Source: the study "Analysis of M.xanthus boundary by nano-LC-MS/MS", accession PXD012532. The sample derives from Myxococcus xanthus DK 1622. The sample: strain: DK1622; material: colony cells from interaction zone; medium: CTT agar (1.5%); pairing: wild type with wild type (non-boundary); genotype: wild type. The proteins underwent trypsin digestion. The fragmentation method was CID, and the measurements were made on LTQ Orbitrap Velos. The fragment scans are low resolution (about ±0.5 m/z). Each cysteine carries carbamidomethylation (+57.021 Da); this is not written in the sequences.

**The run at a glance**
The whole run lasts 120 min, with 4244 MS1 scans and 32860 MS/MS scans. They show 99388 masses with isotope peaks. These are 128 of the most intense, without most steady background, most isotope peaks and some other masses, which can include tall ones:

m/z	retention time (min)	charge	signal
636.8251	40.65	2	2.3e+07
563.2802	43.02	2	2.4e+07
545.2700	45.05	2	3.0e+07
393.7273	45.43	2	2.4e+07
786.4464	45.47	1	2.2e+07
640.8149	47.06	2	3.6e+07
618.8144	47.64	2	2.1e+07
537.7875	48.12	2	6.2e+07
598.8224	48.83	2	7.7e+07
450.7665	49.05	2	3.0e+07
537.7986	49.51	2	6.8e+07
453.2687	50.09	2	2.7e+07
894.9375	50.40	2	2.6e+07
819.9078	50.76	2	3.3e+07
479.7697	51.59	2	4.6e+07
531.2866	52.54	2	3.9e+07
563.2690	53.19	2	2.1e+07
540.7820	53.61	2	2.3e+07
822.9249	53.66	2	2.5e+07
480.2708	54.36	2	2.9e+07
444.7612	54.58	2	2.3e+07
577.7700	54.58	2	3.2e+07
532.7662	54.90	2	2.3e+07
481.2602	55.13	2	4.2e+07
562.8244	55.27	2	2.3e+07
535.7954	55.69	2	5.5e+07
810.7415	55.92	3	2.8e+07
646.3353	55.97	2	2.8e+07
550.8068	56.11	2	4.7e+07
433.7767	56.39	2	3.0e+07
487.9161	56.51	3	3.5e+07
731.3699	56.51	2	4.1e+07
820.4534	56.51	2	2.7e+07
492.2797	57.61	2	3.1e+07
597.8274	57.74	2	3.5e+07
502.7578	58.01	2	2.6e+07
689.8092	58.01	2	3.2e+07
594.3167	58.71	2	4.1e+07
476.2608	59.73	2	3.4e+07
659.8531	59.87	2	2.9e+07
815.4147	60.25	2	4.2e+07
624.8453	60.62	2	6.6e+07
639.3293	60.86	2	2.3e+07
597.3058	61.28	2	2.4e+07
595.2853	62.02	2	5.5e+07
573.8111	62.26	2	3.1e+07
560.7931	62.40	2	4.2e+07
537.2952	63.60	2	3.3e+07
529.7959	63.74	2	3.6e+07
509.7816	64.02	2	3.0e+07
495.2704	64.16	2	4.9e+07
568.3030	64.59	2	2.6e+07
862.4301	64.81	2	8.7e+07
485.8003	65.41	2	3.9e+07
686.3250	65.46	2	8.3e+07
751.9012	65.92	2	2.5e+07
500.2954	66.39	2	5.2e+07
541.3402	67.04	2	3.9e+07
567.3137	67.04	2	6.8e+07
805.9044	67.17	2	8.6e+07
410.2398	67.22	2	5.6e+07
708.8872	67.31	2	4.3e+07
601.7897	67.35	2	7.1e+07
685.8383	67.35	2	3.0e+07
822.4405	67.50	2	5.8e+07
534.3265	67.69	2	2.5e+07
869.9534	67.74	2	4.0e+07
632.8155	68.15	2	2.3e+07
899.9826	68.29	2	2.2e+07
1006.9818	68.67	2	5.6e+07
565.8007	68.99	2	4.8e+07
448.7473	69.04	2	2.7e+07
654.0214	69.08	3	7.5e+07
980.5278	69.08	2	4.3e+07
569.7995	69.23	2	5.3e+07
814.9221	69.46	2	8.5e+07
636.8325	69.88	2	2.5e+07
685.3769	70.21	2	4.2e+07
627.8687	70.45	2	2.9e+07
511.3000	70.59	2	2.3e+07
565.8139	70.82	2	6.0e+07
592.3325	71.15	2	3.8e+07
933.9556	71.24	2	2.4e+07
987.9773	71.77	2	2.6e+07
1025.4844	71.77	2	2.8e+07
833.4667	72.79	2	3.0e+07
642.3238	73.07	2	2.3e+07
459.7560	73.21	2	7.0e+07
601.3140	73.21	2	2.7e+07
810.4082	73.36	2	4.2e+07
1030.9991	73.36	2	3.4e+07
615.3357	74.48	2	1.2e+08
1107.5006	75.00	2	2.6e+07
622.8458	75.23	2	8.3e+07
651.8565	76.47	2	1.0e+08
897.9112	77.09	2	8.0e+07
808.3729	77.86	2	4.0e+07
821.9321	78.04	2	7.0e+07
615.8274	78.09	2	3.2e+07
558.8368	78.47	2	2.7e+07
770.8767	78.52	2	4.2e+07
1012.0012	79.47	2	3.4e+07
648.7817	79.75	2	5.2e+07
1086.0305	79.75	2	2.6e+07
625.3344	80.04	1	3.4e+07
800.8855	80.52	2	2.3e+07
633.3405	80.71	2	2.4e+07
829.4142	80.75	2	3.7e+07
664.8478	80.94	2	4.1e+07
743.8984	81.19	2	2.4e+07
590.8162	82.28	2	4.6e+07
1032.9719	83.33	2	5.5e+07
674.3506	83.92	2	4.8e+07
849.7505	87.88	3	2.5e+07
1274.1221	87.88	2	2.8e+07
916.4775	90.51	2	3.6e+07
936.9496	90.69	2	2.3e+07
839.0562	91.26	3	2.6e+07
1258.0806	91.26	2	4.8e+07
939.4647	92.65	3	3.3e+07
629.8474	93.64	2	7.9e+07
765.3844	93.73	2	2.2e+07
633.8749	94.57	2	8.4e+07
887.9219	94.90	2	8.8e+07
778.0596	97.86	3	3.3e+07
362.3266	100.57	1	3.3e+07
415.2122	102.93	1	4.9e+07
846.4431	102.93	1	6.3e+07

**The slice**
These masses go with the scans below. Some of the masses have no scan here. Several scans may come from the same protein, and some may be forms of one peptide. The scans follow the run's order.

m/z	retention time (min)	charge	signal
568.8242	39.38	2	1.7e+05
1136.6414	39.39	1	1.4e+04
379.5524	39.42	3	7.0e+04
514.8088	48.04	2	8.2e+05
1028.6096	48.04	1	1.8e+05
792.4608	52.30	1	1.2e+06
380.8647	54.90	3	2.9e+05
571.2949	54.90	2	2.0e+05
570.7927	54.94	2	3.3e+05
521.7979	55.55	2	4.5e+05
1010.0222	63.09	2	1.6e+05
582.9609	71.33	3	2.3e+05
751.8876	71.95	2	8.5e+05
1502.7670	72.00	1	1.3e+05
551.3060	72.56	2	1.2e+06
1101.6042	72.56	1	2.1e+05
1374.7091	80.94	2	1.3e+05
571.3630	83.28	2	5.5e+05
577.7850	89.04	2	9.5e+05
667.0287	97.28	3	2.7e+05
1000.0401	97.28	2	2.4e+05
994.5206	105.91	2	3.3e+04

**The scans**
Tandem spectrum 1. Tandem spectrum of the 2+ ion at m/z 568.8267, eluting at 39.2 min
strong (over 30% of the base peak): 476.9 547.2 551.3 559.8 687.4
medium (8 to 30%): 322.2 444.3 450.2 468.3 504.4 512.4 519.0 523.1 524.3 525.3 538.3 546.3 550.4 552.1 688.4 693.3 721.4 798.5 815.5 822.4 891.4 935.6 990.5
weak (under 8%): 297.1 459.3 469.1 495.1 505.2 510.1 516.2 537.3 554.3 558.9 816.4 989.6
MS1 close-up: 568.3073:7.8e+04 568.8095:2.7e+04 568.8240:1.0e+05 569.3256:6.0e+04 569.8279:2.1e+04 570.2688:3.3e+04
Call: LAHQGADVVVK
Posterior probability: 99%
Other possibilities: -
Fragment matches: 476.9 (y9(2+)) | 559.8 (precursor-H2O(2+)) | 687.4 (y7) | 815.5 (y8) | 322.2 (b3) | 450.2 (b4) | 512.4 (y10(2+)) | 444.3 (y4) | 688.4 (y7 isotope) | 693.3 (b7) | 798.5 (y8-NH3) | 990.5 (b10) | 935.6 (y9-NH3) | 891.4 (b9) | 816.4 (y8 isotope)

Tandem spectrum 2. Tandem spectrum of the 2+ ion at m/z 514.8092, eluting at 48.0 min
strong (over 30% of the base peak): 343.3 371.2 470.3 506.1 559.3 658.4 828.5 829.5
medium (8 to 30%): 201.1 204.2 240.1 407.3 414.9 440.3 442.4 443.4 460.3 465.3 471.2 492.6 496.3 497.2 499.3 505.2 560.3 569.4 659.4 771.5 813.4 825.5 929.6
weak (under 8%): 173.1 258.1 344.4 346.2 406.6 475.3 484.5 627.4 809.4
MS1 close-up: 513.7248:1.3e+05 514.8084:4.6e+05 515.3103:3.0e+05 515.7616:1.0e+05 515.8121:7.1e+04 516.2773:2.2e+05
Call: VTGLVVNAAGK
Posterior probability: 99%
Other possibilities: -
Fragment matches: 658.4 (y7) | 559.3 (y6) | 828.5 (y9) | 506.1 (precursor-H2O(2+)) | 470.3 (b5) | 343.3 (a4) | 371.2 (b4) | 829.5 (y9 isotope) | 659.4 (y7 isotope) | 460.3 (y5) | 560.3 (y6 isotope) | 201.1 (b2) | 569.4 (b6) | 825.5 (b9) | 465.3 (y10(2+)) | 929.6 (y10) | 414.9 (y9(2+)) | 471.2 (b5 isotope) | 204.2 (y2) | 771.5 (y8) | 240.1 (b3-H2O) | 173.1 (a2) | 346.2 (y4)

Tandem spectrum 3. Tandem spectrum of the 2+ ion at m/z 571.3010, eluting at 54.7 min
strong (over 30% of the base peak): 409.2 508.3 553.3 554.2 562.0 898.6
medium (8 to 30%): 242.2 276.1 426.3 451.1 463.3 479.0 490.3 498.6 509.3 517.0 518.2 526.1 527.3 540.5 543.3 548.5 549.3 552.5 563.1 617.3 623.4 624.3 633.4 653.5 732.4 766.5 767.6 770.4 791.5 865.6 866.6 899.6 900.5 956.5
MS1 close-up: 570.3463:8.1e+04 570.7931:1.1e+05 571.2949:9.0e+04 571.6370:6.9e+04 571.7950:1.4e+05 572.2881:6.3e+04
Call: LADAFDVPHR selected as M+1
Posterior probability: 90%
Other possibilities: -
Fragment matches: 562.0 (precursor-H2O(2+)) | 409.2 (y3) | 508.3 (y4) | 479.0 (y8(2+)) | 770.4 (y6) | 623.4 (y5) | 518.2 (b5) | 633.4 (b6) | 732.4 (b7) | 490.3 (y4-H2O) | 509.3 (y4 isotope) | 956.5 (y8)

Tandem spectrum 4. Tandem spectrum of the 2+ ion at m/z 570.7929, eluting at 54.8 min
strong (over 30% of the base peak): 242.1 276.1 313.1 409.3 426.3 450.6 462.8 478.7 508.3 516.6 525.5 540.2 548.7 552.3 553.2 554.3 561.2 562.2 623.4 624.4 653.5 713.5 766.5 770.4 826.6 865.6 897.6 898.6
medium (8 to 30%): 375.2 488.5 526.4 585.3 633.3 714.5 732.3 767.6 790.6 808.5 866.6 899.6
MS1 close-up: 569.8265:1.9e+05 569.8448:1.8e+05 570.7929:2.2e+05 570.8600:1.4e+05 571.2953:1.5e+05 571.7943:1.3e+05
Call: LADAFDVPHR
Posterior probability: 99%
Other possibilities: -
Fragment matches: 409.3 (y3) | 508.3 (y4) | 478.7 (y8(2+)) | 770.4 (y6) | 623.4 (y5) | 732.3 (b7) | 633.3 (b6)

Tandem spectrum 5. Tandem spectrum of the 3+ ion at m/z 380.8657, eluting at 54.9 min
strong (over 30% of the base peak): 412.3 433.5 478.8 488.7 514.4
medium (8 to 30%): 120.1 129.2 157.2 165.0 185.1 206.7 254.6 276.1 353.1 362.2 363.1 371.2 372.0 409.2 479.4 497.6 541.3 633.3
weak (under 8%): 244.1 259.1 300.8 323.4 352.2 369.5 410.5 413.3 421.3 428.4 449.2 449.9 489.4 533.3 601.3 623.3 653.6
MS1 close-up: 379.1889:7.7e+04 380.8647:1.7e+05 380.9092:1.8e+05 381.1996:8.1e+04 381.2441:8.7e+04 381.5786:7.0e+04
The same neutral mass as scan 4, in a different charge state and at about the same time. The peaks in common include that scan's b6, y3, y5 and y8(2+).
Call: LADAFDVPHR
Posterior probability: 99%
Other possibilities: -
Fragment matches: 478.8 (y8(2+)) | 514.4 (y9(2+)) | 412.3 (y7-H2O(2+)) | 409.2 (y3) | 185.1 (b2) | 120.1 (Imm-F) | 353.1 (b4-H2O) | 371.2 (b4) | 254.6 (y4(2+)) | 633.3 (b6) | 421.3 (y7(2+)) | 623.3 (y5)

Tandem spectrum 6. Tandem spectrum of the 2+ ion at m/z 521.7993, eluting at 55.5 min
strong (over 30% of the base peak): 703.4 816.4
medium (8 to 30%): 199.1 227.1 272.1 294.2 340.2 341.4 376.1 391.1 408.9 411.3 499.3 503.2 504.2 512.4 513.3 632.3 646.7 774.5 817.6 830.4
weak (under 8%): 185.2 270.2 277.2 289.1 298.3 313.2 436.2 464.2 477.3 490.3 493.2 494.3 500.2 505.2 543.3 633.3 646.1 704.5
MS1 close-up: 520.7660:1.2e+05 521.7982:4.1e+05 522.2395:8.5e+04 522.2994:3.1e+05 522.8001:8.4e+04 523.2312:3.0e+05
Call: IILADEVNR
Posterior probability: 98%
Other possibilities: -
Fragment matches: 816.4 (y7) | 703.4 (y6) | 227.1 (b2) | 817.6 (y7 isotope) | 199.1 (a2) | 632.3 (y5) | 408.9 (y7(2+)) | 272.1 (y2-NH3) | 499.3 (y4-H2O) | 340.2 (b3) | 411.3 (b4) | 633.3 (y5 isotope) | 704.5 (y6 isotope) | 289.1 (y2)

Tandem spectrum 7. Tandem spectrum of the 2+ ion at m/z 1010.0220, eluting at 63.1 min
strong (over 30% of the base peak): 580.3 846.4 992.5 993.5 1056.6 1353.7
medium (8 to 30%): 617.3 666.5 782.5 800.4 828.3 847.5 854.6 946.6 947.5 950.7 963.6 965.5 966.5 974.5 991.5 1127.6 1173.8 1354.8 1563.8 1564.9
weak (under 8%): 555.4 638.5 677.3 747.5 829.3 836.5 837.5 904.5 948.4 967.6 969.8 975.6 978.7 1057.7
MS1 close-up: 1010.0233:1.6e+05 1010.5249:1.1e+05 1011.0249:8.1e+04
Call: VVEQPLPEAPLPESQTER
Posterior probability: 90%
Other possibilities: -
Fragment matches: 1353.7 (y12) | 1056.6 (y9) | 846.4 (y7) | 1563.8 (y14) | 946.6 (b9-NH3) | 1354.8 (y12 isotope) | 847.5 (y7 isotope) | 963.6 (b9) | 1173.8 (b11) | 1564.9 (y14 isotope) | 1127.6 (y10) | 666.5 (b6) | 782.5 (y14(2+)) | 947.5 (b9-NH3 isotope) | 1057.7 (y9 isotope) | 555.4 (y10-H2O(2+)) | 677.3 (y12(2+)) | 638.5 (a6)

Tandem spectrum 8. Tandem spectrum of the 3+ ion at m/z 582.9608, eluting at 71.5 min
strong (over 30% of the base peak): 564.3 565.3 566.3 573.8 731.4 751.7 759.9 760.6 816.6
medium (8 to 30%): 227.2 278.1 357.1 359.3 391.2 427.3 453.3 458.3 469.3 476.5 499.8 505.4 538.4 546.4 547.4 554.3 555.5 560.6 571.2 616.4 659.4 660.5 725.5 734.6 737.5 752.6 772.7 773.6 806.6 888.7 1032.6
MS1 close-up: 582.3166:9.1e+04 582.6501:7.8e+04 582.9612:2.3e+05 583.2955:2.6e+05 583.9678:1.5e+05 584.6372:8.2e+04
Call: EVDTATHYVSWTIPK
Posterior probability: 99%
Other possibilities: -
Fragment matches: 759.9 (y13(2+)) | 731.4 (y6) | 458.3 (y4) | 616.4 (y10(2+)) | 357.1 (y3) | 427.3 (b4-H2O) | 499.8 (b9-H2O(2+)) | 227.2 (y2-NH3)

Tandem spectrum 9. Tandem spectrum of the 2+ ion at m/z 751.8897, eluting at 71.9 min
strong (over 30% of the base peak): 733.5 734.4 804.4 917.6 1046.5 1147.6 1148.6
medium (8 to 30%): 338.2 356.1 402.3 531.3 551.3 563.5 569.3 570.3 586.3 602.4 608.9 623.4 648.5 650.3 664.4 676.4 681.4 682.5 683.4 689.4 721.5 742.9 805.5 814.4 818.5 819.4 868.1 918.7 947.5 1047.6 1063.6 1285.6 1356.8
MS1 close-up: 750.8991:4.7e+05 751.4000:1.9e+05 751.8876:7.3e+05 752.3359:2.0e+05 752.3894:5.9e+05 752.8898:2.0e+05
Call: ANGLTELDSAEALAK
Posterior probability: 99%
Other possibilities: -
Fragment matches: 1147.6 (y11) | 804.4 (y8) | 1046.5 (y10) | 917.6 (y9) | 1148.6 (y11 isotope) | 1047.6 (y10 isotope) | 689.4 (y7) | 742.9 (precursor-H2O(2+)) | 805.5 (y8 isotope) | 402.3 (y4) | 681.4 (b7-H2O) | 602.4 (y6) | 356.1 (b4) | 918.7 (y9 isotope) | 1285.6 (b13) | 586.3 (b6) | 1356.8 (b14) | 814.4 (b8) | 531.3 (y5) | 569.3 (b6-NH3) | 338.2 (b4-H2O) | 650.3 (y13-H2O(2+))

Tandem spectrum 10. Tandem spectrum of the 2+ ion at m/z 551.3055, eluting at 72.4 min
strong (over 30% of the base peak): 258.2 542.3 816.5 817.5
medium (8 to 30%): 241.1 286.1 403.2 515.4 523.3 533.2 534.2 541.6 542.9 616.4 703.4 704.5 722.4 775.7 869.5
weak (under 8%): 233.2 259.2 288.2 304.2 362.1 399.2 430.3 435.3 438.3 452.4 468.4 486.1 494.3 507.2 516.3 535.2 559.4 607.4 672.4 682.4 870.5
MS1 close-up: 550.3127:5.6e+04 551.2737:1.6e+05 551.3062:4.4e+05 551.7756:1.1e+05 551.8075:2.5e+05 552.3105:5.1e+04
Call: WVLSNVVER
Posterior probability: 99%
Other possibilities: -
Fragment matches: 816.5 (y7) | 258.2 (a2) | 817.5 (y7 isotope) | 542.3 (precursor-H2O(2+)) | 286.1 (b2 or y2-H2O) | 703.4 (y6) | 403.2 (y3) | 704.5 (y6 isotope) | 616.4 (y5) | 682.4 (b6-NH3) | 399.2 (b3) | 468.4 (b4-H2O) | 304.2 (y2)

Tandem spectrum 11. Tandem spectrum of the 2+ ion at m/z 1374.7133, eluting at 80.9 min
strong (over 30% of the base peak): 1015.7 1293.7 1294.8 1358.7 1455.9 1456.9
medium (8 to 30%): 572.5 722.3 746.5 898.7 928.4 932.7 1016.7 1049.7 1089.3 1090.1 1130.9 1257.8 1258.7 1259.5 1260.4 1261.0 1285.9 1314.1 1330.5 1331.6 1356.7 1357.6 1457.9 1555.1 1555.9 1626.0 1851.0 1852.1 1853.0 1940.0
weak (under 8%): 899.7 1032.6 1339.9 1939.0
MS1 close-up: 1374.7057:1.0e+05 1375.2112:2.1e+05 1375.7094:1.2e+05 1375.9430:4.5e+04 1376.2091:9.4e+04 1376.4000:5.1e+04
Call: LDPFVPAASPQAVPTPELTAPSSDAAAK
Posterior probability: 90%
Other possibilities: -
Fragment matches: 1455.9 (y15) | 1456.9 (y15 isotope) | 1293.7 (b13) | 1294.8 (b13 isotope) | 1358.7 (y14) | 1089.3 (y23(2+)) | 1261.0 (y26(2+)) | 1257.8 (y13) | 1851.0 (y19) | 572.5 (b5) | 1852.1 (y19 isotope) | 746.5 (y8) | 898.7 (b9) | 1258.7 (y13 isotope) | 1626.0 (y17) | 1555.1 (y16) | 899.7 (b9 isotope)

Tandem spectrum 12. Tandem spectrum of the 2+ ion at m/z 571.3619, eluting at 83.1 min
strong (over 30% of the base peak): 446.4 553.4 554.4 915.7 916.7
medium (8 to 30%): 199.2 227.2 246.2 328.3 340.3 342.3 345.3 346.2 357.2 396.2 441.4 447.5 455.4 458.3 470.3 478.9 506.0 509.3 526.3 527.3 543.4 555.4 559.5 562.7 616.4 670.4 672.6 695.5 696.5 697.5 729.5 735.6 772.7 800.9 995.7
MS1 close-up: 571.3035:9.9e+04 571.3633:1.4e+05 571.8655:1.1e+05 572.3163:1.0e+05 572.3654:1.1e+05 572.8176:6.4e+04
Call: LIDQLLTVVK
Posterior probability: 99%
Other possibilities: -
Fragment matches: 915.7 (y8) | 916.7 (y8 isotope) | 446.4 (y4) | 227.2 (b2) | 559.5 (y5) | 199.2 (a2) | 696.5 (b6) | 995.7 (b9) | 470.3 (b4) | 458.3 (y8(2+)) | 672.6 (y6) | 345.3 (y3) | 328.3 (y3-NH3) | 246.2 (y2) | 342.3 (b3) | 447.5 (y4 isotope)

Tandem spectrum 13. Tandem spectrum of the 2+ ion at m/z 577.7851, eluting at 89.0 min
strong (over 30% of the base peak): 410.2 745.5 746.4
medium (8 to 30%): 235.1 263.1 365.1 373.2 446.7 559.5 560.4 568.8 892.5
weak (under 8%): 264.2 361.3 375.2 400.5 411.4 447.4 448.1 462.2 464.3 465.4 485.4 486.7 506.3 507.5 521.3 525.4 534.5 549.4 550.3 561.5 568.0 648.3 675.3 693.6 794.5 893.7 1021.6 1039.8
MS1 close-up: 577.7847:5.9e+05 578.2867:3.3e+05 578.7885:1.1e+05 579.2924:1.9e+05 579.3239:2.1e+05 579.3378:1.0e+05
Call: DFFPSVTWR
Posterior probability: 99%
Other possibilities: -
Fragment matches: 745.5 (y6) | 410.2 (b3) | 746.4 (y6 isotope) | 446.7 (y7(2+)) | 263.1 (b2) | 892.5 (y7) | 568.8 (precursor-H2O(2+)) | 373.2 (y6(2+)) | 235.1 (a2) | 462.2 (y3) | 893.7 (y7 isotope) | 648.3 (y5) | 675.3 (b6-H2O) | 411.4 (b3 isotope) | 794.5 (b7) | 361.3 (y2) | 1021.6 (y8-H2O)

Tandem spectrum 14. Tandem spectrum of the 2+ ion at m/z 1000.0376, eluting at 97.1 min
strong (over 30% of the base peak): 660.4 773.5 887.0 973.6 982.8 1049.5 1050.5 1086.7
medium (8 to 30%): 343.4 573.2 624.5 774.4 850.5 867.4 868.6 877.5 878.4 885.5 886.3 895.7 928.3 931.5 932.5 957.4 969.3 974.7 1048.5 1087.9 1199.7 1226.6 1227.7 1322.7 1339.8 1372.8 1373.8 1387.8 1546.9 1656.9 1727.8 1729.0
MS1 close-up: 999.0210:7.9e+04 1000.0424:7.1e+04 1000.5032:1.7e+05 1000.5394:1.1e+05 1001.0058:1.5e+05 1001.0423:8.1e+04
Call: GGLPEGTSTLLSLLSTEAPR
Posterior probability: 99%
Other possibilities: -
Fragment matches: 660.4 (y6) | 973.6 (y9) | 773.5 (y7) | 1086.7 (y10) | 1339.8 (b14) | 1727.8 (b18) | 877.5 (y17-H2O(2+)) | 868.6 (y8-H2O) | 774.4 (y7 isotope) | 1387.8 (y13) | 885.5 (a10) | 1199.7 (y11) | 974.7 (y9 isotope) | 1656.9 (b17) | 573.2 (y5) | 1226.6 (b13) | 1729.0 (b18 isotope) | 343.4 (y3) | 1227.7 (b13 isotope)

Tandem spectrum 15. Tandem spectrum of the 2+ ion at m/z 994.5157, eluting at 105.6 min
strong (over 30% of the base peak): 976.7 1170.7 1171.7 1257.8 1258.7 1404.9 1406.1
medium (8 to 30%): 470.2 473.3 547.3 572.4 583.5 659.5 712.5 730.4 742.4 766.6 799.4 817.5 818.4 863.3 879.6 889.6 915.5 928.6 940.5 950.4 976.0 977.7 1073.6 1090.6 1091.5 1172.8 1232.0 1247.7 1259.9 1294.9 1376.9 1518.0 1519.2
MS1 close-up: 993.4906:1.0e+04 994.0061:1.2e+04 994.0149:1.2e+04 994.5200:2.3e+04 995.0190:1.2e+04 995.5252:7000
Call: EPGALDFIAKNTSWGAGPR selected as M+1
Posterior probability: 55%
Other possibilities: -
Fragment matches: 1404.9 (y13) | 1257.8 (y12) | 1258.7 (y12 isotope) | 712.5 (b7-H2O or y7-H2O) | 730.4 (y7 or b7) | 928.6 (y9-NH3) | 583.5 (b6) | 473.3 (y9(2+)) | 1073.6 (y10)

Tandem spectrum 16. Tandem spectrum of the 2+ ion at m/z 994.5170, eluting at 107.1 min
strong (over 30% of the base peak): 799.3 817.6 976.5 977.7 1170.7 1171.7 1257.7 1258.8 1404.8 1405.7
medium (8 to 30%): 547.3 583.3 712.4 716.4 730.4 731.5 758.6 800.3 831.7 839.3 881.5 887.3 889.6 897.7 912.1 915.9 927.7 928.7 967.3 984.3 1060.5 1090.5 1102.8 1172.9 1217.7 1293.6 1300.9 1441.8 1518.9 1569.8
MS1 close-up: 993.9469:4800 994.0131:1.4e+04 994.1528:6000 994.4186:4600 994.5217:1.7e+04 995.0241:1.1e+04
Call: EPGALDFIAKNTSWGAGPR selected as M+1
Posterior probability: 45%
Other possibilities: EPGALDFIAKN(deam)TSWGAGPR (10%)
Fragment matches, assuming the first: 1257.7 (y12) | 1258.8 (y12 isotope) | 1404.8 (y13) | 730.4 (y7 or b7) | 881.5 (y17(2+)) | 583.3 (b6) | 712.4 (b7-H2O or y7-H2O) | 1569.8 (b15-H2O)

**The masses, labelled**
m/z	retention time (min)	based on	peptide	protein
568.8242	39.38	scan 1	LAHQGADVVVK	Retron Mx162 reverse transcriptase (P23072)
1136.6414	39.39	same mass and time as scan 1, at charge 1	LAHQGADVVVK	Retron Mx162 reverse transcriptase (P23072)
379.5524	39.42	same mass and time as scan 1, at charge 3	LAHQGADVVVK	Retron Mx162 reverse transcriptase (P23072)
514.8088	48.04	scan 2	VTGLVVNAAGK	Retron Mx162 reverse transcriptase (P23072)
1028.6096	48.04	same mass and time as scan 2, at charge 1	VTGLVVNAAGK	Retron Mx162 reverse transcriptase (P23072)
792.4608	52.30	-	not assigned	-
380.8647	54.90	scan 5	LADAFDVPHR	Retron Mx162 reverse transcriptase (P23072)
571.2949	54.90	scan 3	LADAFDVPHR selected as M+1	Retron Mx162 reverse transcriptase (P23072)
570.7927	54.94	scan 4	LADAFDVPHR	Retron Mx162 reverse transcriptase (P23072)
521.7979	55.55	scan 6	IILADEVNR	ATPase, AAA family (Q1CXZ5)
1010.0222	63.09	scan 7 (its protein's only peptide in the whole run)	VVEQPLPEAPLPESQTER	Methyltransferase, RsmB/NOP family (Q1D600) (rests on one peptide)
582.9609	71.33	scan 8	EVDTATHYVSWTIPK	Retron Mx162 reverse transcriptase (P23072)
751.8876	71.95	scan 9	ANGLTELDSAEALAK	Retron Mx162 reverse transcriptase (P23072)
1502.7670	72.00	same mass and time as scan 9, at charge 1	ANGLTELDSAEALAK	Retron Mx162 reverse transcriptase (P23072)
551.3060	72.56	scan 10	WVLSNVVER	Retron Mx162 reverse transcriptase (P23072)
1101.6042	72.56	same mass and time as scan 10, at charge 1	WVLSNVVER	Retron Mx162 reverse transcriptase (P23072)
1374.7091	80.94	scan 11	LDPFVPAASPQAVPTPELTAPSSDAAAK	Retron Mx162 reverse transcriptase (P23072)
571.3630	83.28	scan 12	LIDQLLTVVK	ATPase, AAA family (Q1CXZ5)
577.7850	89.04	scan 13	DFFPSVTWR	Retron Mx162 reverse transcriptase (P23072)
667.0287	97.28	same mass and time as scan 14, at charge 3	GGLPEGTSTLLSLLSTEAPR	a variant or close relative of Retron Mx162 reverse transcriptase (P23072)
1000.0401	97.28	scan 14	GGLPEGTSTLLSLLSTEAPR	a variant or close relative of Retron Mx162 reverse transcriptase (P23072)
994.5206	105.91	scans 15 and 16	EPGALDFIAKNTSWGAGPR selected as M+1 (uncertain)	ATPase, AAA family (Q1CXZ5), if the peptide is right

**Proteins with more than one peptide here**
- Scans 1, 2, 3, 4, 5, 8, 9, 10, 11, 13 and 14: 9 peptides of Retron Mx162 reverse transcriptase (P23072) or of its close relatives.
- Scans 6 and 12: 2 peptides of ATPase, AAA family (MXAN_6610, Q1CXZ5). These scans cover residues 127-135 and 332-341 of its 342 residues. Scans 15 and 16 may belong here too.